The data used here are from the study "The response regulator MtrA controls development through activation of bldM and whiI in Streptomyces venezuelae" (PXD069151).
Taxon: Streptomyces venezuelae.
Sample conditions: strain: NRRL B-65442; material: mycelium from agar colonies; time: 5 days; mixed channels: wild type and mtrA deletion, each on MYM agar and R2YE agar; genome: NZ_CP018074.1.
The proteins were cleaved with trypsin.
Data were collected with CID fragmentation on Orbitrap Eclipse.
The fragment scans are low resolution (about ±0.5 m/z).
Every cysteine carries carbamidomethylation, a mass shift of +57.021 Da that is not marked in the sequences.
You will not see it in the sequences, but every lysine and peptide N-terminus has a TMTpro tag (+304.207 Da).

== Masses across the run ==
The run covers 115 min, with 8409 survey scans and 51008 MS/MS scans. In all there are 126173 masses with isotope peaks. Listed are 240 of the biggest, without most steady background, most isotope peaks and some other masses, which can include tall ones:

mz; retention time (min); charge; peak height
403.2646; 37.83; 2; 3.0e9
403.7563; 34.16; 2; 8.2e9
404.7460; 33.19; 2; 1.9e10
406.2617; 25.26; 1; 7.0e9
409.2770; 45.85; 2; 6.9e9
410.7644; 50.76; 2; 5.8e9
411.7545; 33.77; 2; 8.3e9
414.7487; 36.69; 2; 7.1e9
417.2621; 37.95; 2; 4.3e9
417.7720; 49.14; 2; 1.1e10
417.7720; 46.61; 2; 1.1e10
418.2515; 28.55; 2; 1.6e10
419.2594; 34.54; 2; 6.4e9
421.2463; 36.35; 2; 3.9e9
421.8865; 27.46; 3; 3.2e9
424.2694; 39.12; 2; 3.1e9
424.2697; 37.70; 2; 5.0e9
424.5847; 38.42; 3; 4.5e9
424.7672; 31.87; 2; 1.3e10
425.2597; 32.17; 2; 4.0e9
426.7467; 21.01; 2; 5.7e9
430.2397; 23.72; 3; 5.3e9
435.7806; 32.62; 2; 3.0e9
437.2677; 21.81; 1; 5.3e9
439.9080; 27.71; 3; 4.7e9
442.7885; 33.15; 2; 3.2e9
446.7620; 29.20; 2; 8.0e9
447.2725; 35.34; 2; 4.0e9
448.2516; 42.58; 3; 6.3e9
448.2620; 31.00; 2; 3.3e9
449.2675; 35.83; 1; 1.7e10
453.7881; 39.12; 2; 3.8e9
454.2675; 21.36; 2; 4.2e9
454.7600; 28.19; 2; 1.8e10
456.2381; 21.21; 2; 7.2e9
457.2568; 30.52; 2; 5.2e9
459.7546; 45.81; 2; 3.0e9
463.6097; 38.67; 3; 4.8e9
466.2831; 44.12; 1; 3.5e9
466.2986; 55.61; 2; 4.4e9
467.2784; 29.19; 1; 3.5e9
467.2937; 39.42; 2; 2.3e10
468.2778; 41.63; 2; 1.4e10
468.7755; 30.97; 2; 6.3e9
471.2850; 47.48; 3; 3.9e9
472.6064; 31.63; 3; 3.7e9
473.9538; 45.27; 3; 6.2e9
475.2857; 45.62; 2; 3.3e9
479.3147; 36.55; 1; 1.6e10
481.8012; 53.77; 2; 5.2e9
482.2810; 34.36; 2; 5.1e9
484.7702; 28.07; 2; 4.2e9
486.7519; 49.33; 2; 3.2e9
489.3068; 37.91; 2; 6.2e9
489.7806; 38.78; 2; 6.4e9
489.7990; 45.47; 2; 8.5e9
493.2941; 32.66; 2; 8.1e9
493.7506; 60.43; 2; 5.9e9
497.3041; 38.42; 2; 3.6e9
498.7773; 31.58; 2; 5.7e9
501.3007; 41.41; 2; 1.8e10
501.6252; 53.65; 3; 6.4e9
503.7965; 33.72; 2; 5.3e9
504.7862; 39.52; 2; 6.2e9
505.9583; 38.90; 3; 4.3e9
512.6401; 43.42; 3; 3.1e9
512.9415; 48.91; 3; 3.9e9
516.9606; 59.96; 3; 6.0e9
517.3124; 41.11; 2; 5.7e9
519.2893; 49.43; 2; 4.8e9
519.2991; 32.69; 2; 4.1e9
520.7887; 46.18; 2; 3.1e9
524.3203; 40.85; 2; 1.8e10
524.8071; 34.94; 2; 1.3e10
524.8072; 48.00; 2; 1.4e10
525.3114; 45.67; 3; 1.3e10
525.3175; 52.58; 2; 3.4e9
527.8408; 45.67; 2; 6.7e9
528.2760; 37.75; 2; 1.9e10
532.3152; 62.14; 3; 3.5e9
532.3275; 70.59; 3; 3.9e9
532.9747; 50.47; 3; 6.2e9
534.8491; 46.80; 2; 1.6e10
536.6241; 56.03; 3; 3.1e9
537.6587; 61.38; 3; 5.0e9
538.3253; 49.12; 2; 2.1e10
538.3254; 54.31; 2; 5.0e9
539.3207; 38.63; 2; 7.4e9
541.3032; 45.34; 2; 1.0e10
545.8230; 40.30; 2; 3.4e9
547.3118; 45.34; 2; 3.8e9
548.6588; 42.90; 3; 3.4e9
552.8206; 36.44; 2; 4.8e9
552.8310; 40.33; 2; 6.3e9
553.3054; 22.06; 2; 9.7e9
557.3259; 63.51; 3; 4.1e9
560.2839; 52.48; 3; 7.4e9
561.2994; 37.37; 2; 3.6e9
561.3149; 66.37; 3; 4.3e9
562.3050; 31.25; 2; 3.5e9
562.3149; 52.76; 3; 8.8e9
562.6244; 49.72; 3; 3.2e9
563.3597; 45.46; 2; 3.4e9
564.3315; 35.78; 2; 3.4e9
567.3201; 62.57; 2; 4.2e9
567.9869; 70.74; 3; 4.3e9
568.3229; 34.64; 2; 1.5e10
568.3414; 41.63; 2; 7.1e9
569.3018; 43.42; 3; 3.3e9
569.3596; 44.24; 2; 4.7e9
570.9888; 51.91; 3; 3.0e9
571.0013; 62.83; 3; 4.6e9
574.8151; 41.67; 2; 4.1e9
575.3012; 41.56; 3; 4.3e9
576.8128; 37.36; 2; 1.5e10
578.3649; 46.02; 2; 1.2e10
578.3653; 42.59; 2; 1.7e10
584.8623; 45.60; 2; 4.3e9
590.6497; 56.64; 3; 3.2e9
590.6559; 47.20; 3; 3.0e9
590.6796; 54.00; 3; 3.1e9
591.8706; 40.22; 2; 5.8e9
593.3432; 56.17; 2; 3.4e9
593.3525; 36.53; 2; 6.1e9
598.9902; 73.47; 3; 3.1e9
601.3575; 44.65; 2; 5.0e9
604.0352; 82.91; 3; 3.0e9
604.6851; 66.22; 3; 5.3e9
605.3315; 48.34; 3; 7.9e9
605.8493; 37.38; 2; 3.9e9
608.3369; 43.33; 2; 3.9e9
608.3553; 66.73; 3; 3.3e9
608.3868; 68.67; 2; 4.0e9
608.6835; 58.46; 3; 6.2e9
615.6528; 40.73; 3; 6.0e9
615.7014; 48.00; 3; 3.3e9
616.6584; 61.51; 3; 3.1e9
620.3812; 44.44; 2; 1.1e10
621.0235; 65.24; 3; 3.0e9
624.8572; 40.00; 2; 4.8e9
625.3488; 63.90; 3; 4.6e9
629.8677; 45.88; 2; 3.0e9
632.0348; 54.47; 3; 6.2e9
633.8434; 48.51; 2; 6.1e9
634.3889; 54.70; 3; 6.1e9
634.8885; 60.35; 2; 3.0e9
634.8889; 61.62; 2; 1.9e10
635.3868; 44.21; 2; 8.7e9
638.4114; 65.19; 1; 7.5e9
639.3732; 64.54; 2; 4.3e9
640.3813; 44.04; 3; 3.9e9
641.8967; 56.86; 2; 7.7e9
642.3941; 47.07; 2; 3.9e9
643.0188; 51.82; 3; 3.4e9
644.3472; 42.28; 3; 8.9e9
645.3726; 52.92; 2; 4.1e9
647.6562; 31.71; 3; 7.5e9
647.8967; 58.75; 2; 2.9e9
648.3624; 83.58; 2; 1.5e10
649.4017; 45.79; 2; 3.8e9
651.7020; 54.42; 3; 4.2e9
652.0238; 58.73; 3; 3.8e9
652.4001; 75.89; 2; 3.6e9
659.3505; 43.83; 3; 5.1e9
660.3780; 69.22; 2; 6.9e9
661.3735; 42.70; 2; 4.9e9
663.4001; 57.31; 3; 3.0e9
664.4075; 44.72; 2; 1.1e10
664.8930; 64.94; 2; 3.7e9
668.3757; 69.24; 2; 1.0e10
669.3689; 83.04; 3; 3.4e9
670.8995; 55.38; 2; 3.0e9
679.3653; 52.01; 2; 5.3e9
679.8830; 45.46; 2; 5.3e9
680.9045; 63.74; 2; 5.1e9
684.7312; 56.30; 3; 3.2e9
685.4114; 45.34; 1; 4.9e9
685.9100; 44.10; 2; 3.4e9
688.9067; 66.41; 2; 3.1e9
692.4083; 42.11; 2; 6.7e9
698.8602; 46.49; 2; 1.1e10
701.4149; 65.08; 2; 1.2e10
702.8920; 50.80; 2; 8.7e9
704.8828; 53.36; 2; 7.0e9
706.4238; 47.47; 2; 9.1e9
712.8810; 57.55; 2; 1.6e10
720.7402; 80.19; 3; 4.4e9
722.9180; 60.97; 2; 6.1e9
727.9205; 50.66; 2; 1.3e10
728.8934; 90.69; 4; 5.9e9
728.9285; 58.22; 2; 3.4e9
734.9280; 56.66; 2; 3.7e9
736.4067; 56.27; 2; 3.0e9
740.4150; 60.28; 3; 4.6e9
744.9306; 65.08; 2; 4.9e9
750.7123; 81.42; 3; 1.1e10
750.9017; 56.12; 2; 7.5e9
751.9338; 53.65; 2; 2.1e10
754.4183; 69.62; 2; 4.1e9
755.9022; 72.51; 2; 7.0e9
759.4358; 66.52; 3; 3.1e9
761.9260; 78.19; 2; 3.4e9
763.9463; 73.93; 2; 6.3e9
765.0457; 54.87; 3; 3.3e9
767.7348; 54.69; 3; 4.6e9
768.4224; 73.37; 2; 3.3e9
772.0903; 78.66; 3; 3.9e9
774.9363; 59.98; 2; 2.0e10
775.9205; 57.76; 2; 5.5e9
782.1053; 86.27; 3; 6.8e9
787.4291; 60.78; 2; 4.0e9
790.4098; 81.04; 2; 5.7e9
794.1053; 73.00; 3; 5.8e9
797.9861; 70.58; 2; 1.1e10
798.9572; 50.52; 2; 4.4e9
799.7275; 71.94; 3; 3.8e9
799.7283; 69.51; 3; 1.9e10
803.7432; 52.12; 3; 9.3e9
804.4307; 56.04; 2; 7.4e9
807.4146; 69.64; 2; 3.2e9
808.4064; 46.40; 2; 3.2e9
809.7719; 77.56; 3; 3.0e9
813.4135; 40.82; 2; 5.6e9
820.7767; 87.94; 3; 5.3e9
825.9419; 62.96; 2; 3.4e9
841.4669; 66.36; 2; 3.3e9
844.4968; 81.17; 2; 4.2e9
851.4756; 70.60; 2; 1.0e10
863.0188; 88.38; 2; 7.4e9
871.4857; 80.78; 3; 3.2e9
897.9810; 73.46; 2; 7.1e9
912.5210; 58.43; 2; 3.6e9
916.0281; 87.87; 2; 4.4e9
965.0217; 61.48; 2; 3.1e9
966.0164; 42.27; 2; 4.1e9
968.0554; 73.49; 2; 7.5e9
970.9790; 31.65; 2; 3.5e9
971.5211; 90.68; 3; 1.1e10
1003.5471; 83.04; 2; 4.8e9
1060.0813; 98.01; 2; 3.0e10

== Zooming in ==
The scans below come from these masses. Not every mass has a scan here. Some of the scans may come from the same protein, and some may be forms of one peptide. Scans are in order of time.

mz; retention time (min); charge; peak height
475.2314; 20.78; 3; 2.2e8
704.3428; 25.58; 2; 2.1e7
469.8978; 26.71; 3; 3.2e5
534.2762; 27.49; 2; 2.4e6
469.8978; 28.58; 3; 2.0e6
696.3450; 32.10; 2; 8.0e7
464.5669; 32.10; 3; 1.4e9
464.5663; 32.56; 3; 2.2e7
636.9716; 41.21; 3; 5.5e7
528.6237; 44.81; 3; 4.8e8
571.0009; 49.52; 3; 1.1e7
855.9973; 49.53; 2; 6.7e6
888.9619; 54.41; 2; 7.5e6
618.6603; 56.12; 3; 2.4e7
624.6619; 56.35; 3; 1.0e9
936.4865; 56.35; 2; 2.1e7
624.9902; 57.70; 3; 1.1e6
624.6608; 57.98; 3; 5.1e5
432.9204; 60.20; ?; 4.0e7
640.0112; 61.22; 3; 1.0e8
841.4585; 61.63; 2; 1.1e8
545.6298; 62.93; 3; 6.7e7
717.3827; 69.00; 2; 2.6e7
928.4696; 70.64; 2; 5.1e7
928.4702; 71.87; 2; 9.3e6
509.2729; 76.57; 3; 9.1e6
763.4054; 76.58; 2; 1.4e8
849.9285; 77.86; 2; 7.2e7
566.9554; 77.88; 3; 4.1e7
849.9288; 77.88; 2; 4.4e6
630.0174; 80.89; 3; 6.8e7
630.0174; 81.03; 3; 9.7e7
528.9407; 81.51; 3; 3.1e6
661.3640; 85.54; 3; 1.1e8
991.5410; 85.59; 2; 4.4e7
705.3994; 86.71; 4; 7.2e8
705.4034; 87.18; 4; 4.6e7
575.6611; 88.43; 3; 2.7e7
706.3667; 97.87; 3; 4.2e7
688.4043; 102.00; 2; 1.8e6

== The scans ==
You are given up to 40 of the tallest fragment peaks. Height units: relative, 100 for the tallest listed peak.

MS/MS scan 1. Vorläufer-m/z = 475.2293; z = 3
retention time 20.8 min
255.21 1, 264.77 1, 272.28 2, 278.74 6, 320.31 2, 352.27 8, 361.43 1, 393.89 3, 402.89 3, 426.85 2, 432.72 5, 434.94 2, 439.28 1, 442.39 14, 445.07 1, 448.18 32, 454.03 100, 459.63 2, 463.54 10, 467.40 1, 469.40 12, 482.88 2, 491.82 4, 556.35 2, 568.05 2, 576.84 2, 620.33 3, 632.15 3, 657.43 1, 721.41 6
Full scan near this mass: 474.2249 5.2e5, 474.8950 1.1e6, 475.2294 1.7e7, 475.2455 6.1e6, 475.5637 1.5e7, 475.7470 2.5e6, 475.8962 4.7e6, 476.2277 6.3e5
What it could be:
#1 HNM[Oxidation]TM[Oxidation]SNPR (confidence 0.99)
Source protein: Pup--protein ligase (pafA, A0A5P2AYB8)
Peak annotations: {"442.39": "b1", "469.40": "parent-H2O+++", "278.74": "b2++", "721.41": "y6", "491.82": "y8++", "620.33": "y5", "393.89": "b4-H2O++", "402.89": "b4++", "556.35": "b2", "576.84": "b7++", "272.28": "y2"}

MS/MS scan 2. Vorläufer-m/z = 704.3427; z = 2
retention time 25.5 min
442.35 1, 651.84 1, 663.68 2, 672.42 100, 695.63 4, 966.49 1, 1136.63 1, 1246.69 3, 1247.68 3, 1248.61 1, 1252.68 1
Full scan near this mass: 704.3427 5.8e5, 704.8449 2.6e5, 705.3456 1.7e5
What it could be:
#1 HNMTM[Oxidation]SNPR (confidence 0.45)
#2 HNM[Oxidation]TMSNPR (confidence 0.40)
Source protein: Pup--protein ligase (pafA, A0A5P2AYB8)
Peak annotations (first sequence): {"695.63": "parent-H2O++", "1136.63": "b7", "442.35": "b1"}

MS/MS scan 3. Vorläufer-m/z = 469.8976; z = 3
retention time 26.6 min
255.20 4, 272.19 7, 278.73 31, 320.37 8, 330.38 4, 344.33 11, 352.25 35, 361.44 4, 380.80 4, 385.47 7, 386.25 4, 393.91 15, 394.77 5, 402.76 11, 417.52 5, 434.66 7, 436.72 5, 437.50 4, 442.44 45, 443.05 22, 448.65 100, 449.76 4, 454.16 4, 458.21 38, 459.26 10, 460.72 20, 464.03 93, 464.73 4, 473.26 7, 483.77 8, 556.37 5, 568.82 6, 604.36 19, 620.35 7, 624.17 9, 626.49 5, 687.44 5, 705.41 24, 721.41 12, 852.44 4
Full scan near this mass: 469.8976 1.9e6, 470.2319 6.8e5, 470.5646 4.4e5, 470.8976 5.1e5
Compared with scan 1, the neutral mass is about 16.00 Da lighter. Recurring here: scan 1's b1, b2, b2++, b4++ and y2. Moved by the same mass, divided by the ion's charge: that scan's b7++ to 568.82, y5 to 604.36, y6 to 705.41, y8++ to 483.77.
What it could be:
#1 HNM[Oxidation]TMSNPR (confidence 0.85)
#2 HNMTM[Oxidation]SNPR (confidence 0.10)
Source protein: Pup--protein ligase (pafA, A0A5P2AYB8)
Peak annotations (first sequence): {"464.03": "parent-H2O+++", "442.44": "b1", "352.25": "b3++", "278.73": "b2++", "705.41": "y6", "604.36": "y5", "393.91": "b4-H2O++", "344.33": "y6-H2O++", "402.76": "b4++", "483.77": "y8++", "272.19": "y2", "473.26": "y4", "568.82": "b7++", "556.37": "b2", "852.44": "y7", "255.20": "y2-NH3"}

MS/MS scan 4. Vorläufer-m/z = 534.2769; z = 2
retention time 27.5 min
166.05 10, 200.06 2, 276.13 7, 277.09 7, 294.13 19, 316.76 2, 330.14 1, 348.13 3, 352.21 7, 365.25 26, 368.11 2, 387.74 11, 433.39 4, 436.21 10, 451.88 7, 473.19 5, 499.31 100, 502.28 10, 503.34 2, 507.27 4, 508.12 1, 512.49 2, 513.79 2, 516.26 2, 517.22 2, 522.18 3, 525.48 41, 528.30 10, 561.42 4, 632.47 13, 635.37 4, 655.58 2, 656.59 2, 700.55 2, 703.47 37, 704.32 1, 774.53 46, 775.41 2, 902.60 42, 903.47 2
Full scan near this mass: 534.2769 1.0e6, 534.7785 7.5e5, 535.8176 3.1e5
What it could be:
#1 QQAAAQM[Oxidation] (confidence 0.99)
Source protein: Preprotein translocase subunit YajC (yajC, A0A5P2AY93)
Peak annotations: {"774.53": "b5", "902.60": "b6", "525.48": "parent-H2O++", "703.47": "b4", "365.25": "y3", "294.13": "y2", "632.47": "b3", "166.05": "y1", "436.21": "y4", "276.13": "y2-H2O", "433.39": "b1", "561.42": "b2", "507.27": "y5", "635.37": "y6", "348.13": "y3-NH3", "775.41": "b5 M+1", "903.47": "b6 M+1", "704.32": "b4 M+1", "508.12": "y5 M+1"}

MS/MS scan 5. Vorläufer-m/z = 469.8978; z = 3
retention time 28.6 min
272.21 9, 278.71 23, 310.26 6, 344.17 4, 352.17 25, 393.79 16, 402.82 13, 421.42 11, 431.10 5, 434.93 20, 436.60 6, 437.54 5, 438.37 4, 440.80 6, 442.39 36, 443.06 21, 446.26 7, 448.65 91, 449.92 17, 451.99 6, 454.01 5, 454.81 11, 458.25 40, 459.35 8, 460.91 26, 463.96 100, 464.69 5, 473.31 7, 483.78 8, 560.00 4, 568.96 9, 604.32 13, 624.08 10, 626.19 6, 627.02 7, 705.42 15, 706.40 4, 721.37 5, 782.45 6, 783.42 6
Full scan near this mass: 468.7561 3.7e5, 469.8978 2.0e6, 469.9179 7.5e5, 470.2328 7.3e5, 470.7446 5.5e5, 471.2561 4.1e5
Same precursor as scan 3, but 2 min later. The peaks in common include that scan's b3++, b4++, b7++, y2, y4, y5, y6 and y8++.
What it could be:
#1 HNM[Oxidation]TMSNPR (confidence 0.99)
Source protein: Pup--protein ligase (pafA, A0A5P2AYB8)
Peak annotations: {"463.96": "parent-H2O+++", "442.39": "b1", "352.17": "b3++", "278.71": "b2++", "393.79": "b4-H2O++", "705.42": "y6", "402.82": "b4++", "604.32": "y5", "272.21": "y2", "568.96": "b7++", "483.78": "y8++", "473.31": "y4", "706.40": "y6 M+1"}

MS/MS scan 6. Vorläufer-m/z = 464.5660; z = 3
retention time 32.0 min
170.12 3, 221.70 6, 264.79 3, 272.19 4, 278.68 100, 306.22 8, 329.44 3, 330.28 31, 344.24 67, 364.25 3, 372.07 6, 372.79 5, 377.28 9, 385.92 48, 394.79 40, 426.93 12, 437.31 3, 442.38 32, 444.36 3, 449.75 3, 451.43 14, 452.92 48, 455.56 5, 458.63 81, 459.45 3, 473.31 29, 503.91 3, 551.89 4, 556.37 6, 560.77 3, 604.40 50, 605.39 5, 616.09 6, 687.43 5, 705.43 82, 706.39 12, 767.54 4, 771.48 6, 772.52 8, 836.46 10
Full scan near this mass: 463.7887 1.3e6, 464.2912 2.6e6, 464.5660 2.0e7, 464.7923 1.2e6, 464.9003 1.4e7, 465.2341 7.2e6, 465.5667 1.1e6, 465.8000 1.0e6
Compared with scan 3, this peptide measures about 15.99 Da lighter. Shared peaks include that scan's b1, b2, b2++, y2, y4, y5 and y6. Shifted by that mass, divided by the ion's charge: that scan's b3++ to 344.24, b4++ to 394.79, b7++ to 560.77, y7 to 836.46.
What it could be:
#1 HNMTMSNPR (confidence 0.99)
Source protein: Pup--protein ligase (pafA, A0A5P2AYB8)
Peak annotations: {"278.68": "b2++", "705.43": "y6", "458.63": "parent-H2O+++", "344.24": "b3++", "604.40": "y5", "385.92": "b4-H2O++", "394.79": "b4++", "442.38": "b1", "473.31": "y4", "451.43": "b5-H2O++", "706.39": "y6 M+1", "836.46": "y7", "221.70": "b1++", "556.37": "b2", "771.48": "b4-NH3", "687.43": "b3", "605.39": "y5 M+1", "551.89": "b7-H2O++", "272.19": "y2", "503.91": "b6++", "560.77": "b7++"}

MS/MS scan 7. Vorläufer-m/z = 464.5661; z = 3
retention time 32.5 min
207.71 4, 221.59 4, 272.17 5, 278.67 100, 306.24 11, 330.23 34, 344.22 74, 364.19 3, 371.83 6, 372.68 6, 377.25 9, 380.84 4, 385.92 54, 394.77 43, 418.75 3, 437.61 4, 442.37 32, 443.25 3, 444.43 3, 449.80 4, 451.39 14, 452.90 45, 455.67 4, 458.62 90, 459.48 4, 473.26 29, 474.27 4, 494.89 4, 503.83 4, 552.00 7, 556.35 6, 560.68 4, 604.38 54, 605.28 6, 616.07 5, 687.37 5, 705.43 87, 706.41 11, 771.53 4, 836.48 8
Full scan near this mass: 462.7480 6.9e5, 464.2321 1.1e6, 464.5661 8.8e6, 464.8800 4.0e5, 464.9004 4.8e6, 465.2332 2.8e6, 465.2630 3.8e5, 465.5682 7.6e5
Same precursor as scan 6. Recurring here: that scan's b3, b4++, b6++, y2, y4, y5, y6 and y7.
What it could be:
#1 HNMTMSNPR (confidence 0.99)
Source protein: Pup--protein ligase (pafA, A0A5P2AYB8)
Peak annotations: {"278.67": "b2++", "458.62": "parent-H2O+++", "705.43": "y6", "344.22": "b3++ or y6-H2O++", "604.38": "y5", "385.92": "b4-H2O++ or y3", "394.77": "b4++", "442.37": "b1", "473.26": "y4", "451.39": "b5-H2O++", "706.41": "y6 M+1", "836.48": "y7", "605.28": "y5 M+1", "556.35": "b2", "272.17": "y2", "687.37": "b3", "503.83": "b6++", "474.27": "y4 M+1", "443.25": "b1 M+1", "418.75": "y7++"}

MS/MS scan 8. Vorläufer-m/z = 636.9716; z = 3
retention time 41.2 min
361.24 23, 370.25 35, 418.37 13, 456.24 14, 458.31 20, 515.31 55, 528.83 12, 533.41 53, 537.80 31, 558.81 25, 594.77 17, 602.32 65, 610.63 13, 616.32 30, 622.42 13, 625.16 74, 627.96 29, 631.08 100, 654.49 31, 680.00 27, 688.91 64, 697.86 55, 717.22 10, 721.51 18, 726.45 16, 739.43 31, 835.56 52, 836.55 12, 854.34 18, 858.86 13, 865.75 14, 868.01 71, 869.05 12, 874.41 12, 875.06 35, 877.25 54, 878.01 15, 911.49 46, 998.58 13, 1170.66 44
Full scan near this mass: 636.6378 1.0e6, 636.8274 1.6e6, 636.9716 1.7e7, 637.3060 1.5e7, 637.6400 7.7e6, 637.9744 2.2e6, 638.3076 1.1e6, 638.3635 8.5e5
What it could be:
#1 IDTSNYGDHSGPGER (confidence 0.99)
Source protein: Peptidase M20 dimerisation domain-containing protein (DEJ46_31655, A0A5P2AZM6)
Peak annotations: {"631.08": "parent-H2O+++", "868.01": "b14++", "602.32": "y6", "688.91": "y13++", "697.86": "b10++", "515.31": "y5", "533.41": "b2", "835.56": "b5", "911.49": "y9", "1170.66": "b8", "370.25": "y7++", "654.49": "b9++", "537.80": "y10++", "739.43": "y7", "680.00": "y13-H2O++", "361.24": "y3", "458.31": "y4", "854.34": "y8", "721.51": "b4", "594.77": "y11++", "726.45": "b11++", "456.24": "y9++", "418.37": "b1", "998.58": "b6", "836.55": "b5 M+1"}

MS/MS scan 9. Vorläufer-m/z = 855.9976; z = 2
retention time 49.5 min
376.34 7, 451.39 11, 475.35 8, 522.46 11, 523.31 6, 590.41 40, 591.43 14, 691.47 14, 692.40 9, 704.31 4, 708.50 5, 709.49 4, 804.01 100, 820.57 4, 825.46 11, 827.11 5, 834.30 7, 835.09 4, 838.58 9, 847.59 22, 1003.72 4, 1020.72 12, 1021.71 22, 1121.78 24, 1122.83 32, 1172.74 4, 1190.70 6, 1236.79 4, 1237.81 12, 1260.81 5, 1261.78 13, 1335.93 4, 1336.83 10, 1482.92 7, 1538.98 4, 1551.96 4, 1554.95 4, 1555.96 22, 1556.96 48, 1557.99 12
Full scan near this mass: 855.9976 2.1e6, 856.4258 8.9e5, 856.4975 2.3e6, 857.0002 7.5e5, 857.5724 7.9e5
What it could be:
#1 AVDTPSQSVAK (confidence 0.99)
Source protein: ABC transporter permease (DEJ46_28690, A0A5P2B0A9)
Peak annotations: {"590.41": "b3", "1121.78": "y8", "691.47": "b4", "591.43": "b3 M+1", "1020.72": "y7", "451.39": "y1", "522.46": "y2", "475.35": "b2", "376.34": "b1", "708.50": "y4", "1260.81": "b10", "1236.79": "y9", "1172.74": "b9-NH3", "1335.93": "y10"}

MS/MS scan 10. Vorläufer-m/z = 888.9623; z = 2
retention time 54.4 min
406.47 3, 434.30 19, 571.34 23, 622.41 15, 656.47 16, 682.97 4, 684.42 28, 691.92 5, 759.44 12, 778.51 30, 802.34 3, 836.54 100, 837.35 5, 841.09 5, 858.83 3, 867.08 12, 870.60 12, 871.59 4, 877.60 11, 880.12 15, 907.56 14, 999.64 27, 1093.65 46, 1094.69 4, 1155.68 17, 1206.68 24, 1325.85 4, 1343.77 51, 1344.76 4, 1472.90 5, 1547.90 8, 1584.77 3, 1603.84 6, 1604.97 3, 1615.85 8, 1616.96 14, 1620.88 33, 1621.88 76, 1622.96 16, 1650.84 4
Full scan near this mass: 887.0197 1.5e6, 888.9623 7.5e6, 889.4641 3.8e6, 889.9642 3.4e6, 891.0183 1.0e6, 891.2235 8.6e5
What it could be:
#1 EHIWEGVSSATTR (confidence 0.99)
Source protein: Pup--protein ligase (pafA, A0A5P2AYB8)
Peak annotations: {"1343.77": "y12", "1093.65": "y10", "778.51": "y8", "684.42": "b3", "999.64": "b5", "1206.68": "y11", "571.34": "b2", "434.30": "b1", "1155.68": "b7", "656.47": "a3", "622.41": "y6", "880.12": "parent-H2O++", "907.56": "y9", "870.60": "b4", "691.92": "b10-H2O++", "871.59": "b4 M+1", "1094.69": "y10 M+1", "1344.76": "y12 M+1", "1325.85": "y12-H2O", "1584.77": "b12-H2O", "406.47": "a1"}

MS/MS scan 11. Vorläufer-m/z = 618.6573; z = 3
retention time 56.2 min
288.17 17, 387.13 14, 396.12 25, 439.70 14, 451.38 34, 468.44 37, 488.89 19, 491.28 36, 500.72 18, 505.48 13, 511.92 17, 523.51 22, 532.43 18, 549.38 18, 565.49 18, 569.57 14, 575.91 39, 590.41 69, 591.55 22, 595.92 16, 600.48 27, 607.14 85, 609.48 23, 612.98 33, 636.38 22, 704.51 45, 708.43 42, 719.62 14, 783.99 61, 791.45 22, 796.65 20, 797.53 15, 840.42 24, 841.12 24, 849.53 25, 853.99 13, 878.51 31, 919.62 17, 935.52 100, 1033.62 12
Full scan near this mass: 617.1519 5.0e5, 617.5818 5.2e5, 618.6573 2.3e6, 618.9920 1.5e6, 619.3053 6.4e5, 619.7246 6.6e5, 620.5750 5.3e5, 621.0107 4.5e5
What it could be:
#1 WVNSQGGID[Dehydrated]GHELR (confidence 0.70)
#2 WVNSQGGIDGHE[Dehydrated]LR (confidence 0.15)
Source protein: Leucine-binding protein domain-containing protein (DEJ46_16815, A0A5P2AQN9)
Peak annotations (first sequence): {"935.52": "y9", "590.41": "b2", "783.99": "b12++", "704.51": "b3", "708.43": "y6", "575.91": "y11++", "468.44": "y9++", "491.28": "b1", "612.98": "parent-H2O+++", "878.51": "y8", "840.42": "b13++", "591.55": "b2 M+1", "791.45": "b4", "532.43": "y10++", "288.17": "y2", "919.62": "b5", "439.70": "y8++", "719.62": "b11++", "1033.62": "b7"}

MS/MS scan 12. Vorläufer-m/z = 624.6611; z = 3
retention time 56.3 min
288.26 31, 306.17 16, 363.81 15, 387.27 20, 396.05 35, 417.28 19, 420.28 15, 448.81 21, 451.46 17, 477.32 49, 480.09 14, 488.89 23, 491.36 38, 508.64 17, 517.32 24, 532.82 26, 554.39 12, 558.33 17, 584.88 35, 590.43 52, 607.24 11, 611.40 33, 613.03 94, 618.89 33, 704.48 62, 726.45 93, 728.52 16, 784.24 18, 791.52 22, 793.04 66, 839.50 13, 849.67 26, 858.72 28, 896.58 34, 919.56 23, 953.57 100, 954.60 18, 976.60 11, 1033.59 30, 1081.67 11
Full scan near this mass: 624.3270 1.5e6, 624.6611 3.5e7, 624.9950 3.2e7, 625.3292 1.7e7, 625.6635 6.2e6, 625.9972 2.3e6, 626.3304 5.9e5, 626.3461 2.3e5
What it could be:
#1 WVNSQGGIDGHELR (confidence 0.99)
Source protein: Leucine-binding protein domain-containing protein (DEJ46_16815, A0A5P2AQN9)
Peak annotations: {"953.57": "y9", "726.45": "y6", "793.04": "b12++", "704.48": "b3", "590.43": "b2", "477.32": "y9++", "491.36": "b1", "584.88": "y11++", "896.58": "y8", "611.40": "y5", "618.89": "parent-H2O+++", "288.26": "y2", "1033.59": "b7", "849.67": "b13++", "517.32": "b7++", "919.56": "b5", "488.89": "b6++", "791.52": "b4", "448.81": "y8++", "417.28": "y3", "954.60": "y9 M+1", "728.52": "b11++", "306.17": "y5++", "420.28": "y7++", "363.81": "y6++", "839.50": "y7", "554.39": "y4", "976.60": "b6", "1081.67": "y10"}

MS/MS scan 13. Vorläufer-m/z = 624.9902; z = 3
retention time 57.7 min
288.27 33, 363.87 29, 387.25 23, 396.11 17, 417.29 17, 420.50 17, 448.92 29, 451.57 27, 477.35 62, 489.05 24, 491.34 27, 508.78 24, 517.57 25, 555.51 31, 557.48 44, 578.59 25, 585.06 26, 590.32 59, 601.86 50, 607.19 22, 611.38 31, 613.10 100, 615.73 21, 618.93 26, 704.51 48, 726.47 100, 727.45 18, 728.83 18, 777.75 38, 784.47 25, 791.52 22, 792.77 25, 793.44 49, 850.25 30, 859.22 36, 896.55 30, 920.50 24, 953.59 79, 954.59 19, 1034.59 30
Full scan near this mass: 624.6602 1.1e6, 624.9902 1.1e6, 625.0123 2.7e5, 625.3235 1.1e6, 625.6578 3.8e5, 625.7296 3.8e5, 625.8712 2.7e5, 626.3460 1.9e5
Against scan 12, the neutral mass is about 0.99 Da heavier. Recurring here: scan 12's y5, y6, y6++, y7++, y8, y8++, y9 and y9++.
What it could be:
#1 WVNSQ[Deamidated]GGIDGHELR (confidence 0.95)
Source protein: Leucine-binding protein domain-containing protein (DEJ46_16815, A0A5P2AQN9)
Peak annotations: {"726.47": "y6", "953.59": "y9", "477.35": "y9++", "590.32": "b2", "793.44": "b12++", "704.51": "b3", "288.27": "y2", "611.38": "y5", "896.55": "y8", "850.25": "b13++", "1034.59": "b7", "448.92": "y8++", "363.87": "y6++", "491.34": "b1", "784.47": "b12-H2O++", "508.78": "b7-H2O++", "920.50": "b5", "791.52": "b4", "954.59": "y9 M+1", "728.83": "b11++", "727.45": "y6 M+1", "417.29": "y3", "420.50": "y7++"}

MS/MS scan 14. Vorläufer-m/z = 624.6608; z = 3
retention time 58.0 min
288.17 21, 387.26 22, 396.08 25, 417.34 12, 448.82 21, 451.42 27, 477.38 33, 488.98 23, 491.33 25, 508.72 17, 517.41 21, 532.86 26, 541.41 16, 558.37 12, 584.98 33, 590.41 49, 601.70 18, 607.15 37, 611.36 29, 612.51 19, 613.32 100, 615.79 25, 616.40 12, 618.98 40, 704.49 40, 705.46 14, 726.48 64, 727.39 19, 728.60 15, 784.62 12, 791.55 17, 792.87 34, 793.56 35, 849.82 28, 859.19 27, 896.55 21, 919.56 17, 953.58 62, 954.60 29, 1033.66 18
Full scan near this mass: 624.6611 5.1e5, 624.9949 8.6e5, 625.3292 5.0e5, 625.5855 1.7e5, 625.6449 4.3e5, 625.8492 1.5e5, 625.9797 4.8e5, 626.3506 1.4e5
The same precursor as scan 12, but 2 min later. Recurring here: that scan's y3, y5, y6, y8, y8++, y9, y9++ and y11++.
What it could be:
#1 WVNSQGGIDGHELR (confidence 0.99)
Source protein: Leucine-binding protein domain-containing protein (DEJ46_16815, A0A5P2AQN9)
Peak annotations: {"726.48": "y6", "953.58": "y9", "590.41": "b2", "618.98": "parent-H2O+++", "704.49": "b3", "792.87": "b12++", "584.98": "y11++", "477.38": "y9++", "954.60": "y9 M+1", "611.36": "y5", "849.82": "b13++", "491.33": "b1", "488.98": "b6++", "448.82": "y8++", "517.41": "b7++", "896.55": "y8", "288.17": "y2", "727.39": "y6 M+1", "1033.66": "b7", "919.56": "b5", "791.55": "b4", "541.41": "y10++", "705.46": "b3 M+1", "417.34": "y3"}

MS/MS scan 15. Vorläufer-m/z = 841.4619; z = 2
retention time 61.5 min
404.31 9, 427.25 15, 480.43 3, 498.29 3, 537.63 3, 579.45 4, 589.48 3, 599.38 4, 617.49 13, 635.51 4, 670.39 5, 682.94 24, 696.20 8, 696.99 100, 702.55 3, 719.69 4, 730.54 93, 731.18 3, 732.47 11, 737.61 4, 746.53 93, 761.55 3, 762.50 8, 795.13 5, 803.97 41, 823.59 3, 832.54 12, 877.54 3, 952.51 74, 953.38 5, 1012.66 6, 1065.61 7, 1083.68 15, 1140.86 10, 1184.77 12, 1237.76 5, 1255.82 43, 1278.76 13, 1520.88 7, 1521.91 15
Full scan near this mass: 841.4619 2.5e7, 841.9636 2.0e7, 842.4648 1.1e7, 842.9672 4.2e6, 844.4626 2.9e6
What it could be:
#1 VNVIPGQATAHVDG (confidence 0.99)
Source protein: Peptidase M20 dimerisation domain-containing protein (DEJ46_31655, A0A5P2AZM6)
Peak annotations: {"696.99": "b11++", "730.54": "b4", "746.53": "b12++", "952.51": "y10", "1255.82": "b10", "803.97": "b13++", "427.25": "y4", "1083.68": "b8", "617.49": "b3", "1278.76": "y13", "832.54": "parent-H2O++", "1184.77": "b9", "404.31": "b1", "1012.66": "b7", "670.39": "y7", "1237.76": "b10-H2O", "953.38": "y10 M+1", "599.38": "y6", "589.48": "a3", "702.55": "a4", "498.29": "y5"}

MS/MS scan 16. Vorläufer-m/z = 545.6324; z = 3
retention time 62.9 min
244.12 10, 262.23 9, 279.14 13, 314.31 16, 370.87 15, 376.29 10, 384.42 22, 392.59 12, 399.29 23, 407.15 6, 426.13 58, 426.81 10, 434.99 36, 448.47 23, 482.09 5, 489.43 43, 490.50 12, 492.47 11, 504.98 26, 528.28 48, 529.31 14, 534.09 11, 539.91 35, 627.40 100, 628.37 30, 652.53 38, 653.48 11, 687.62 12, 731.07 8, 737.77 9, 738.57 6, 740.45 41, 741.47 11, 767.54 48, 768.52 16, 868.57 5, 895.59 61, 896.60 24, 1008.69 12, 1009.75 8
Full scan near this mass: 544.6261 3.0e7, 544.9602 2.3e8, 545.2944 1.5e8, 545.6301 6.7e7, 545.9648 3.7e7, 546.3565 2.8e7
What it could be:
#1 ALYDQIVEHSR (confidence 0.99)
Source protein: CysO-cysteine peptidase (DEJ46_25025, A0A5P2B0T5)
Peak annotations: {"627.40": "y5", "895.59": "b5", "528.28": "y4", "767.54": "b4", "489.43": "b2", "740.45": "y6", "652.53": "b3", "434.99": "y7++", "539.91": "parent-H2O+++", "628.37": "y5 M+1", "504.98": "b6++", "896.60": "b5 M+1", "399.29": "y3", "448.47": "b5++", "384.42": "b4++", "314.31": "y5++", "768.52": "b4 M+1", "370.87": "y6++", "529.31": "y4 M+1", "687.62": "b9++", "490.50": "b2 M+1", "1008.69": "b6", "653.48": "b3 M+1", "492.47": "y8++", "741.47": "y6 M+1", "376.29": "b1", "262.23": "y2", "1009.75": "b6 M+1", "731.07": "b10++", "868.57": "y7"}

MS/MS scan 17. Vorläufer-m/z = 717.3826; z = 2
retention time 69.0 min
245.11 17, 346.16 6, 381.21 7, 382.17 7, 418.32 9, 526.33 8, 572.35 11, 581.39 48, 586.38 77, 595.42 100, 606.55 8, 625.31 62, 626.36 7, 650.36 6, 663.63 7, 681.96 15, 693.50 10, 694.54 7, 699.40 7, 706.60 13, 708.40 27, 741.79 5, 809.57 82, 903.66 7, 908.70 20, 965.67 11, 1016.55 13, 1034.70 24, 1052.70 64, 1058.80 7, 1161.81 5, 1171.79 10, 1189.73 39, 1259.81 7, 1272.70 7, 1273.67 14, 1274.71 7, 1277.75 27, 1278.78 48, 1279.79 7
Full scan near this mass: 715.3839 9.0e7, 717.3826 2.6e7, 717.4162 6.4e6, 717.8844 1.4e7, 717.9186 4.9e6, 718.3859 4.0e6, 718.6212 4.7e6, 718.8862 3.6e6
What it could be:
#1 LYLDVGSHPE (confidence 0.99)
Source protein: Pup--protein ligase (pafA, A0A5P2AYB8)
Peak annotations: {"595.42": "b8++", "809.57": "b4", "1052.70": "b7", "625.31": "y6", "581.39": "b2", "1189.73": "b8", "708.40": "parent-H2O++", "1034.70": "b7-H2O", "908.70": "b5", "245.11": "y2", "1016.55": "y9", "965.67": "b6", "1171.79": "b8-H2O", "418.32": "b1", "526.33": "y5", "626.36": "y6 M+1", "694.54": "b3", "382.17": "y3", "1161.81": "a8"}

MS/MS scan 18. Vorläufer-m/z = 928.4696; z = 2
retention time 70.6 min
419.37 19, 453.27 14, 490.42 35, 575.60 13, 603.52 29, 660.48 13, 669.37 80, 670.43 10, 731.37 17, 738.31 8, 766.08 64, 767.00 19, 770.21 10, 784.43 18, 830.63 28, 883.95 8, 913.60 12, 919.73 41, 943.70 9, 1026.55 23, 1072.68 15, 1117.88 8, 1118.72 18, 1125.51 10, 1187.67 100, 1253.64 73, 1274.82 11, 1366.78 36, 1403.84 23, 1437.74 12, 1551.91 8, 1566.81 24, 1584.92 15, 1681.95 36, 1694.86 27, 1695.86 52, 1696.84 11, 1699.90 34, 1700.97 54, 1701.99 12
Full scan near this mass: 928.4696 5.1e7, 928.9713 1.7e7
What it could be:
#1 NAIGAVLEDSEYN[Deamidated]R (confidence 0.99)
Source protein: Preprotein translocase subunit YajC (yajC, A0A5P2AY93)
Peak annotations: {"1187.67": "b9", "669.37": "y5", "1253.64": "y11", "919.73": "parent-H2O++", "1366.78": "y12", "1681.95": "b13", "490.42": "b2", "603.52": "b3", "830.63": "b6", "1566.81": "b12", "1026.55": "y8", "1403.84": "b11", "419.37": "b1", "784.43": "y6", "1072.68": "b8", "453.27": "y3", "575.60": "a3", "660.48": "b4", "913.60": "y7", "1437.74": "y13", "1274.82": "b10", "670.43": "y5 M+1", "1125.51": "y9", "943.70": "b7"}

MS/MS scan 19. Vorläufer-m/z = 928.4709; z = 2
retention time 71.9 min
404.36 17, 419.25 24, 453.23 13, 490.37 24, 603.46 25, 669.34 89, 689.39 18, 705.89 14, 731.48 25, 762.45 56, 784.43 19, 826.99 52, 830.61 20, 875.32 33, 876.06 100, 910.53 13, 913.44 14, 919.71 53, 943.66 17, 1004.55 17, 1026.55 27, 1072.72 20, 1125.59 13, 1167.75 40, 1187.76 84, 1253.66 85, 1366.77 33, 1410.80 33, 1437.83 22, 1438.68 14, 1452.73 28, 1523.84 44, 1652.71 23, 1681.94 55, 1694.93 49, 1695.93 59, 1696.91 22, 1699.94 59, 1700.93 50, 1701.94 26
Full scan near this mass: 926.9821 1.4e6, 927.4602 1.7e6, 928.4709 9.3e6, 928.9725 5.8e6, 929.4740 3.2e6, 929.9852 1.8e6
The same precursor as scan 18. Shared peaks include that scan's y5, y6, y7, y8, y9, y11, y12 and y13.
What it could be:
#1 NAIGAVLEDSEYN[Deamidated]R (confidence 0.98)
Source protein: Preprotein translocase subunit YajC (yajC, A0A5P2AY93)
Peak annotations: {"669.34": "y5", "1253.66": "y11", "1187.76": "b9", "1681.94": "b13", "919.71": "parent-H2O++", "1366.77": "y12", "1026.55": "y8", "731.48": "b5", "603.46": "b3", "419.25": "b1", "490.37": "b2", "1437.83": "y13", "1072.72": "b8", "830.61": "b6", "784.43": "y6", "943.66": "b7", "1438.68": "y13 M+1", "913.44": "y7", "453.23": "y3", "1125.59": "y9"}

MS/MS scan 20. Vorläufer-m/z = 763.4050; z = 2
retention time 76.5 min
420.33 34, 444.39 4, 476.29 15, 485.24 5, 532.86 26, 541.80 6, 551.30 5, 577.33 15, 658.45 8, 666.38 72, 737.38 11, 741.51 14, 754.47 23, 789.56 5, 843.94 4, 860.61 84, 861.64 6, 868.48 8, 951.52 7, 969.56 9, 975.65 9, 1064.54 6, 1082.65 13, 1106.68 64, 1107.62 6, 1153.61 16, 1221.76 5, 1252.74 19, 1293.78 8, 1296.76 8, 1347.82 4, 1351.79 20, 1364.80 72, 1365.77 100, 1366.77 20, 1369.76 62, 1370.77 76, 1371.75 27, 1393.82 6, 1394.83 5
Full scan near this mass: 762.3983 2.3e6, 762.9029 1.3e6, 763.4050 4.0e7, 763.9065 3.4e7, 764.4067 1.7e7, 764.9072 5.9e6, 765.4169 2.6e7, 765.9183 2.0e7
What it could be:
#1 DMDAMTLAVVR (confidence 0.99)
Source protein: Peptidase M20 dimerisation domain-containing protein (DEJ46_31655, A0A5P2AZM6)
Peak annotations: {"860.61": "y8", "666.38": "b3", "1106.68": "y10", "420.33": "b1", "754.47": "parent-H2O++", "1351.79": "b10", "1252.74": "b9", "1153.61": "b8", "1082.65": "b7", "737.38": "b4", "975.65": "y9", "969.56": "b6", "868.48": "b5", "658.45": "y6", "951.52": "b6-H2O", "1064.54": "b7-H2O", "1107.62": "y10 M+1", "861.64": "y8 M+1", "789.56": "y7", "551.30": "b2", "444.39": "y4"}

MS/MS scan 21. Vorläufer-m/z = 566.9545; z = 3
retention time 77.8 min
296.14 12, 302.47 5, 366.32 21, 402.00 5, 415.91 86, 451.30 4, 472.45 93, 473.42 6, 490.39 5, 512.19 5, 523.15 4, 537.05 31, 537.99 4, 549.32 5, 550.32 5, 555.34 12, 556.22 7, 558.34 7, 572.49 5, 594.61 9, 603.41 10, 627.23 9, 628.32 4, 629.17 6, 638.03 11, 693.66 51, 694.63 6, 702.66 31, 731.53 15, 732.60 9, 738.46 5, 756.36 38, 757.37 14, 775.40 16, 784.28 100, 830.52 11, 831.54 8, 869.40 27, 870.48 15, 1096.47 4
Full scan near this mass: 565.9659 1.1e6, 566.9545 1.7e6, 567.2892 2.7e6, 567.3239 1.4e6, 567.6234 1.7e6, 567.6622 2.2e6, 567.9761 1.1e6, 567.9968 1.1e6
Relative to scan 18, the neutral mass is about 157.08 Da lighter. The peaks in common include that scan's b2, b3 and b6. Shifted by that mass: that scan's y3 to 296.14 (y2 here), y5 to 512.19 (y4 here), y6 to 627.23 (y5 here), y7 to 756.36 (y6 here), y8 to 869.40 (y7 here).
What it could be:
#1 NAIGAVLEDSEYN (confidence 0.99)
Source protein: Preprotein translocase subunit YajC (yajC, A0A5P2AY93)
Peak annotations: {"784.28": "b12++", "472.45": "b7++", "415.91": "b6++", "693.66": "b11-H2O++", "756.36": "y6", "702.66": "b11++", "537.05": "b8++", "869.40": "y7", "366.32": "b5++", "731.53": "b5", "870.48": "y7 M+1", "757.37": "y6 M+1", "296.14": "y2", "830.52": "b6", "638.03": "b10++", "603.41": "b3", "627.23": "y5", "594.61": "b9++", "732.60": "b5 M+1", "490.39": "b2", "512.19": "y4", "628.32": "y5 M+1", "1096.47": "y10"}

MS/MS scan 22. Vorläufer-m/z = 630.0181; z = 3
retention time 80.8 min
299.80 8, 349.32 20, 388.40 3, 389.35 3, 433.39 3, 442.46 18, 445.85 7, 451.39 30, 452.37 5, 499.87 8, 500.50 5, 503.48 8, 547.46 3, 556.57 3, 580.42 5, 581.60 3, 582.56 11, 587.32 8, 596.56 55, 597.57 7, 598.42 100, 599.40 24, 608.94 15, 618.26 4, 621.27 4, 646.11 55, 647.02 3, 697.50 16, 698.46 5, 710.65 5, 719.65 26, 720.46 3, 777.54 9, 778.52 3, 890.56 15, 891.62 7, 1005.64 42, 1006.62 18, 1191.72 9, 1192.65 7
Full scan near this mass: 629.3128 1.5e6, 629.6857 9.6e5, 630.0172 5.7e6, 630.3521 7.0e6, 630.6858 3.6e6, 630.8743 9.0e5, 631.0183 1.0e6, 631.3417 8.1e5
What it could be:
#1 IETEIDWVM[Oxidation]K (confidence 0.99)
Source protein: Pup--protein ligase (pafA, A0A5P2AYB8)
Peak annotations: {"598.42": "y2", "646.11": "b8++", "596.56": "b7++", "1005.64": "b6", "451.39": "y1", "719.65": "b9++", "599.40": "y2 M+1", "349.32": "y3++", "1006.62": "b6 M+1", "442.46": "y4++", "697.50": "y3", "890.56": "b5", "1191.72": "b7", "777.54": "b4", "499.87": "y5++", "587.32": "b7-H2O++", "503.48": "b6++", "299.80": "y2++", "445.85": "b5++", "891.62": "b5 M+1", "1192.65": "b7 M+1", "710.65": "b9-H2O++", "580.42": "y2-H2O", "452.37": "y1 M+1", "698.46": "y3 M+1", "547.46": "b2", "556.57": "y6++", "433.39": "y1-H2O", "778.52": "b4 M+1"}

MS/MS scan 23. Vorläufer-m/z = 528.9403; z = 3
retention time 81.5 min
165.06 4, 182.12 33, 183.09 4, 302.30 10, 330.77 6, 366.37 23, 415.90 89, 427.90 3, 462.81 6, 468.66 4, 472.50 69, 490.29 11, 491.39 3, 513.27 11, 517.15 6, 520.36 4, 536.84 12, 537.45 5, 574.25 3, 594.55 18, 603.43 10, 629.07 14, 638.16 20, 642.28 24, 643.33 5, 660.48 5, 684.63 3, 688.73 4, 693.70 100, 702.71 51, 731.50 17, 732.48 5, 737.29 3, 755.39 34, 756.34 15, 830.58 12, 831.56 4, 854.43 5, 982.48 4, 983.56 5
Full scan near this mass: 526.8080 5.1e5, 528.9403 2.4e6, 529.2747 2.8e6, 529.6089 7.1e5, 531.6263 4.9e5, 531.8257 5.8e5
Against scan 21, the neutral mass is about 114.04 Da lighter. Recurring here: that scan's b5++, b6, b6++, b7++, b8++, b9++, b10++ and b11++. Shifted by that mass: scan 21's y2 to 182.12 (y1 here), y5 to 513.27 (y4 here), y6 to 642.28 (y5 here), y7 to 755.39 (y6 here), y10 to 982.48 (y9 here).
What it could be:
#1 NAIGAVLEDSEY (confidence 0.99)
Source protein: Preprotein translocase subunit YajC (yajC, A0A5P2AY93)
Peak annotations: {"693.70": "b11-H2O++", "415.90": "b6++", "472.50": "b7++", "702.71": "b11++", "755.39": "y6", "182.12": "y1", "642.28": "y5", "366.37": "b5++", "638.16": "b10++", "594.55": "b9++", "731.50": "b5", "756.34": "y6 M+1", "629.07": "b10-H2O++", "536.84": "b8++", "830.58": "b6", "490.29": "b2", "513.27": "y4", "603.43": "b3", "302.30": "b3++", "854.43": "y7", "732.48": "b5 M+1", "660.48": "b4", "982.48": "y9", "831.56": "b6 M+1", "491.39": "b2 M+1"}

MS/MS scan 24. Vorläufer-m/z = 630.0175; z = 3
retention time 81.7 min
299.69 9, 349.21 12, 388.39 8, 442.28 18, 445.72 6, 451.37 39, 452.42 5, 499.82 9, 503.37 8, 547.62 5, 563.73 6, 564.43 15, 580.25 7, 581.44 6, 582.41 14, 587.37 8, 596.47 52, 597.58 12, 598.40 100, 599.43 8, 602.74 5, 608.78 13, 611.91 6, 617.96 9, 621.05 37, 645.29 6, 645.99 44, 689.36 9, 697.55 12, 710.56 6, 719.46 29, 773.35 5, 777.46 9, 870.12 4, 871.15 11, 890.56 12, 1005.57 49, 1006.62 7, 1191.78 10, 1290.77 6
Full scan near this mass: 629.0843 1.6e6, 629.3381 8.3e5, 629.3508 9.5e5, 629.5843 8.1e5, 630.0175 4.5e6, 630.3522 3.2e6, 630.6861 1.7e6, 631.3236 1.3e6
Same precursor as scan 22. Recurring here: that scan's b9++, y1, y2, y2++, y3, y3++, y4++ and y5++.
What it could be:
#1 IETEIDWVM[Oxidation]K (confidence 0.99)
Source protein: Pup--protein ligase (pafA, A0A5P2AYB8)
Peak annotations: {"598.40": "y2", "596.47": "b7++", "1005.57": "b6", "645.99": "b8++", "451.37": "y1", "621.05": "y7++", "719.46": "b9++", "442.28": "y4++", "890.56": "b5", "697.55": "y3", "349.21": "y3++", "1191.78": "b7", "299.69": "y2++", "499.82": "y5++", "777.46": "b4", "587.37": "b7-H2O++", "599.43": "y2 M+1", "503.37": "b6++", "1006.62": "b6 M+1", "445.72": "b5++", "710.56": "b9-H2O++", "611.91": "y7-H2O++", "1290.77": "b8", "452.42": "y1 M+1"}

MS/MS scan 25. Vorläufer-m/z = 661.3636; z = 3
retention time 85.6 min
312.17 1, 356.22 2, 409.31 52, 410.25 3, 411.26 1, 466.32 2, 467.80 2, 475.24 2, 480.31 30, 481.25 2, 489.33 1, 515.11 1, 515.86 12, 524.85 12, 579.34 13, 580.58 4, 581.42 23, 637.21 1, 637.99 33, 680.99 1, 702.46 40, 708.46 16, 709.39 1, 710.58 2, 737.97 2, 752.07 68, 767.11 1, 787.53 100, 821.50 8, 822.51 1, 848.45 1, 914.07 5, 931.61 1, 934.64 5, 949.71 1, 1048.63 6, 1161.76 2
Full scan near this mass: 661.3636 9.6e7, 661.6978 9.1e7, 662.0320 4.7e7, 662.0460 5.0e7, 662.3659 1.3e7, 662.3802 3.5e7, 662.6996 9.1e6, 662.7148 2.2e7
What it could be:
#1 EIGDETVLLEVAPGVH (confidence 0.99)
Source protein: Preprotein translocase subunit YajC (yajC, A0A5P2AY93)
Peak annotations: {"787.53": "b12++", "752.07": "b11++", "409.31": "y4", "702.46": "b10++", "637.99": "b9++", "480.31": "y5", "581.42": "b8++", "708.46": "y7", "579.34": "y6", "515.86": "b7-H2O++", "524.85": "b7++", "821.50": "y8", "1048.63": "b7", "914.07": "b15++", "934.64": "y9", "410.25": "y4 M+1", "481.25": "y5 M+1", "475.24": "b6++", "1161.76": "b8", "467.80": "y9++", "709.39": "y7 M+1", "822.51": "y8 M+1"}

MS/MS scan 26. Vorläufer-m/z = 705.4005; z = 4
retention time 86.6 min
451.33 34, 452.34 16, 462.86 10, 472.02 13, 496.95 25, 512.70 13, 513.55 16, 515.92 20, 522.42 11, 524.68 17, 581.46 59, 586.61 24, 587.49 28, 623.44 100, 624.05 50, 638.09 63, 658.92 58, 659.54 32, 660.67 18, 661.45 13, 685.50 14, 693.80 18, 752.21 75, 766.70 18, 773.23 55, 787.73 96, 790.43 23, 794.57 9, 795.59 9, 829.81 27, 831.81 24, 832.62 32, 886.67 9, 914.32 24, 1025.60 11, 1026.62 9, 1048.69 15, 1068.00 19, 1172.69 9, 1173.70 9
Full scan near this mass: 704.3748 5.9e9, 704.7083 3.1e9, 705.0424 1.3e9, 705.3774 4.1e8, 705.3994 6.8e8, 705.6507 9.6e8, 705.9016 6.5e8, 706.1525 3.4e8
Against scan 25, this peptide measures about 836.50 Da heavier. The peaks in common include scan 25's b7, b8++, b9++, b11++, b12++ and b15++.
What it could be:
#1 EIGDETVLLEVAPGVHAVYAK (confidence 0.99)
Source protein: Preprotein translocase subunit YajC (yajC, A0A5P2AY93)
Peak annotations: {"623.44": "y9++", "787.73": "b12++", "752.21": "b11++", "638.09": "b9++", "581.46": "b8++", "658.92": "y10++", "773.23": "y12++", "451.33": "y1", "829.81": "y13++", "496.95": "y6++", "914.32": "b15++", "1068.00": "b18++", "1048.69": "b7", "685.50": "y3", "522.42": "y2"}

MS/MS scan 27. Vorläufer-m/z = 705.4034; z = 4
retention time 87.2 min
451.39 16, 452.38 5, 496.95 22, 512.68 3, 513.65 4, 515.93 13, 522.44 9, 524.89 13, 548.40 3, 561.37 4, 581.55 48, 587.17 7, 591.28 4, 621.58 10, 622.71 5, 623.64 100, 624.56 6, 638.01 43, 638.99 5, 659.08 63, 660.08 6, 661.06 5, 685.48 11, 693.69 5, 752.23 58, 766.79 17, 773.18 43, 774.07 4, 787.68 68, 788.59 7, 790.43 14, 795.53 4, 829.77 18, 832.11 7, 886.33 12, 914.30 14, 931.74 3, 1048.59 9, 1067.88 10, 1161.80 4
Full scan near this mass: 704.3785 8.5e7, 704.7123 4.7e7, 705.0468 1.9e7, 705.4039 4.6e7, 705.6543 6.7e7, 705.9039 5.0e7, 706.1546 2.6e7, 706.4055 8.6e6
The same precursor as scan 26. Shared peaks include scan 26's y1, y2, y3, y6++, y9++, y10++, y12++ and y13++.
What it could be:
#1 EIGDETVLLEVAPGVHAVYAK (confidence 0.99)
Source protein: Preprotein translocase subunit YajC (yajC, A0A5P2AY93)
Peak annotations: {"623.64": "y9++", "787.68": "b12++", "659.08": "y10++", "752.23": "b11++", "581.55": "b8++", "773.18": "y12++", "638.01": "b9++", "496.95": "y6++", "829.77": "y13++", "451.39": "y1", "914.30": "b15++", "515.93": "y12+++", "524.89": "b7++", "886.33": "y14++", "685.48": "y3", "1067.88": "b18++", "522.44": "y2", "1048.59": "b7", "452.38": "y1 M+1", "591.28": "y14+++", "1161.80": "b8"}

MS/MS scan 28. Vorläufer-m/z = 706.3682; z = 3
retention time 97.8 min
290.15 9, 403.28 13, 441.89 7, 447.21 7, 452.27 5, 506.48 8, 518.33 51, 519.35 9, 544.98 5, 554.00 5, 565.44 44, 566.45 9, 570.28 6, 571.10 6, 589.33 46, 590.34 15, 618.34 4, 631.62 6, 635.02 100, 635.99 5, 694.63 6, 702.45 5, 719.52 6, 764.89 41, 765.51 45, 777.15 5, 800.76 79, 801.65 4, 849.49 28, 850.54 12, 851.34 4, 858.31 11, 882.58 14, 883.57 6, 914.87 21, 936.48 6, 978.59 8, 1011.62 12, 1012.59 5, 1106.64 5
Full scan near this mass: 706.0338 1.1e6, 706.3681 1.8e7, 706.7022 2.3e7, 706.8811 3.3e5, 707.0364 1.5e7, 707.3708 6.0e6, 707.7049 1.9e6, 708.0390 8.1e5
What it could be:
#1 FLPGYEQEFLADLDR (confidence 0.99)
Source protein: Peptidase M20 dimerisation domain-containing protein (DEJ46_31655, A0A5P2AZM6)
Peak annotations: {"635.02": "b8++", "800.76": "b11++", "518.33": "y4", "589.33": "y5", "565.44": "b2", "764.89": "b10++", "849.49": "y7", "914.87": "b13++", "590.34": "y5 M+1", "882.58": "b5", "403.28": "y3", "1011.62": "b6", "850.54": "y7 M+1", "858.31": "b12++", "566.45": "b2 M+1", "290.15": "y2", "519.35": "y4 M+1", "978.59": "y8", "570.28": "b7++", "719.52": "b4", "883.57": "b5 M+1", "777.15": "y13++", "452.27": "b1", "554.00": "y9++", "1012.59": "b6 M+1", "1106.64": "y9", "702.45": "y6", "544.98": "y9-H2O++", "618.34": "y10++"}

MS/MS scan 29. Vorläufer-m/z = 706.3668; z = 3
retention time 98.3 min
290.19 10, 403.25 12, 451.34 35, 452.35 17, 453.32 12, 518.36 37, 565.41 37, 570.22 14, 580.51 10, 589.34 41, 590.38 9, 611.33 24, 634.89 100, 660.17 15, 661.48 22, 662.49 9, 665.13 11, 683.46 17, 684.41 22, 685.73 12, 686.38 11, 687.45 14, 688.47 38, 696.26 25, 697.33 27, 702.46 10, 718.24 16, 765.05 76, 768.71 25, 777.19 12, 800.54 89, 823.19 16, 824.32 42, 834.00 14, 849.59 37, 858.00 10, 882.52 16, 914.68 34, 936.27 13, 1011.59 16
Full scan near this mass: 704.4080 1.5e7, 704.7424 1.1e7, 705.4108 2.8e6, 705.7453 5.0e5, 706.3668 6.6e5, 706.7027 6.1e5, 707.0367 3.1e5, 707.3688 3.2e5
Same precursor as scan 28. Recurring here: that scan's b13++, y2, y3, y4, y5, y6, y7 and y13++.
What it could be:
#1 FLPGYEQEFLADLDR (confidence 0.99)
Source protein: Peptidase M20 dimerisation domain-containing protein (DEJ46_31655, A0A5P2AZM6)
Peak annotations: {"634.89": "b8++", "800.54": "b11++", "765.05": "b10++", "589.34": "y5", "849.59": "y7", "518.36": "y4", "565.41": "b2", "914.68": "b13++", "684.41": "y6-H2O", "1011.59": "b6", "882.52": "b5", "570.22": "b7++", "777.19": "y13++", "403.25": "y3", "858.00": "b12++", "702.46": "y6", "290.19": "y2", "590.38": "y5 M+1"}

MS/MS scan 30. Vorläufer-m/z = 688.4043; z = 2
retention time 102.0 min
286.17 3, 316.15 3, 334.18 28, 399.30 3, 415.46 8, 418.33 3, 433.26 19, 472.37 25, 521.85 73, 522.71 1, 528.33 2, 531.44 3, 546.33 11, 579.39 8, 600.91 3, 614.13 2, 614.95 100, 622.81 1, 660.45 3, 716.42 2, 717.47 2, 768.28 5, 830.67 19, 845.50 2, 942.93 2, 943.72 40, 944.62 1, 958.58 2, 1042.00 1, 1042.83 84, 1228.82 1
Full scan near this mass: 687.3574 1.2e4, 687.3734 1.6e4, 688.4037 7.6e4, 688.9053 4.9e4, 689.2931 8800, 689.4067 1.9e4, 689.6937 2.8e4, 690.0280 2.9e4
What it could be:
#1 ILEGLLVDAE (confidence 0.99)
Source protein: Pup--protein ligase (pafA, A0A5P2AYB8)
Peak annotations: {"1042.83": "b7", "943.72": "b6", "334.18": "y3", "830.67": "b5", "433.26": "y4", "546.33": "y5", "531.44": "b2", "660.45": "b3", "316.15": "y3-H2O", "418.33": "b1", "845.50": "y8", "958.58": "y9", "716.42": "y7", "528.33": "y5-H2O", "944.62": "b6 M+1", "1228.82": "b9"}

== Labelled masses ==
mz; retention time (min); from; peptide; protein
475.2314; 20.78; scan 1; HNM[Oxidation]TM[Oxidation]SNPR; pafA
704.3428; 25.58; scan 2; HNMTM[Oxidation]SNPR (site uncertain); pafA
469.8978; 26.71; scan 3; HNM[Oxidation]TMSNPR (site uncertain); pafA
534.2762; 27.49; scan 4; QQAAAQM[Oxidation]; yajC
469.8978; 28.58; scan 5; HNM[Oxidation]TMSNPR; pafA
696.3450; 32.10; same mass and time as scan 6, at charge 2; HNMTMSNPR; pafA
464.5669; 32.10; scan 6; HNMTMSNPR; pafA
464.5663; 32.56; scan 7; HNMTMSNPR; pafA
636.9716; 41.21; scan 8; IDTSNYGDHSGPGER; Peptidase M20 dimerisation domain-containing protein (A0A5P2AZM6)
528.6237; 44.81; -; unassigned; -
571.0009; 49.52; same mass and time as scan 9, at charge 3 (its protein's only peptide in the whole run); AVDTPSQSVAK; ABC transporter permease (A0A5P2B0A9) (rests on one peptide)
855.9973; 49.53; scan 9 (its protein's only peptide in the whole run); AVDTPSQSVAK; ABC transporter permease (A0A5P2B0A9) (rests on one peptide)
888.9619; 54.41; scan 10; EHIWEGVSSATTR; pafA
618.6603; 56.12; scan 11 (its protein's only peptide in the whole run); WVNSQGGID[Dehydrated]GHELR (site uncertain); Leucine-binding protein domain-containing protein (A0A5P2AQN9) (rests on one peptide)
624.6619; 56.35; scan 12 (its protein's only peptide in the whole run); WVNSQGGIDGHELR; Leucine-binding protein domain-containing protein (A0A5P2AQN9) (rests on one peptide)
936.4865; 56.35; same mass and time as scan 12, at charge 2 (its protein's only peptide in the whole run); WVNSQGGIDGHELR; Leucine-binding protein domain-containing protein (A0A5P2AQN9) (rests on one peptide)
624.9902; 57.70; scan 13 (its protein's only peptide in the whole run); WVNSQ[Deamidated]GGIDGHELR; Leucine-binding protein domain-containing protein (A0A5P2AQN9) (rests on one peptide)
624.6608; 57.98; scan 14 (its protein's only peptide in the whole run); WVNSQGGIDGHELR; Leucine-binding protein domain-containing protein (A0A5P2AQN9) (rests on one peptide)
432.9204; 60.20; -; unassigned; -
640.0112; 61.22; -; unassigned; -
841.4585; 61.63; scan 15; VNVIPGQATAHVDG; Peptidase M20 dimerisation domain-containing protein (A0A5P2AZM6)
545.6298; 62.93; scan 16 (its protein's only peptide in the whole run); ALYDQIVEHSR; CysO-cysteine peptidase (A0A5P2B0T5) (rests on one peptide)
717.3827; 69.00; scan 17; LYLDVGSHPE; pafA
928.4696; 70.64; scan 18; NAIGAVLEDSEYN[Deamidated]R; yajC
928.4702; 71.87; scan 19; NAIGAVLEDSEYN[Deamidated]R; yajC
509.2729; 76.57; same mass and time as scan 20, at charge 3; DMDAMTLAVVR; Peptidase M20 dimerisation domain-containing protein (A0A5P2AZM6)
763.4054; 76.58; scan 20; DMDAMTLAVVR; Peptidase M20 dimerisation domain-containing protein (A0A5P2AZM6)
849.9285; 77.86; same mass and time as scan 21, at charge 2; NAIGAVLEDSEYN; yajC
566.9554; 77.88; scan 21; NAIGAVLEDSEYN; yajC
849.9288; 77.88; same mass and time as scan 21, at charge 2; NAIGAVLEDSEYN; yajC
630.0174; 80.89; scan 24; IETEIDWVM[Oxidation]K; pafA
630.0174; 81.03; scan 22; IETEIDWVM[Oxidation]K; pafA
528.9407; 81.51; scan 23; NAIGAVLEDSEY; yajC
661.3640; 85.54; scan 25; EIGDETVLLEVAPGVH; yajC
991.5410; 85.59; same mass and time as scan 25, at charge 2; EIGDETVLLEVAPGVH; yajC
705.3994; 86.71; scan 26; EIGDETVLLEVAPGVHAVYAK; yajC
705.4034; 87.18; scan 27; EIGDETVLLEVAPGVHAVYAK; yajC
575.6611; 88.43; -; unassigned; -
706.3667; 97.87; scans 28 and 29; FLPGYEQEFLADLDR; Peptidase M20 dimerisation domain-containing protein (A0A5P2AZM6)
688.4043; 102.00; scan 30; ILEGLLVDAE; pafA

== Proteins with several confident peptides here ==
- Scans 1, 2, 3, 5, 6, 7, 10, 17, 22, 24 and 30: 5 peptides of Pup--protein ligase (pafA, A0A5P2AYB8). These scans cover residues 54-63, 85-94, 173-185, 322-331 and 342-350 of its 453 residues.
- Scans 4, 18, 19, 21, 23, 25, 26 and 27: 6 peptides of Preprotein translocase subunit YajC (yajC, A0A5P2AY93). These scans cover residues 27-33 and 55-89 of its 152 residues.
- Scans 8, 15, 20, 28 and 29: 4 peptides of Peptidase M20 dimerisation domain-containing protein (DEJ46_31655, A0A5P2AZM6). These scans cover residues 26-40, 123-133, 305-318 and 320-334 of its 441 residues.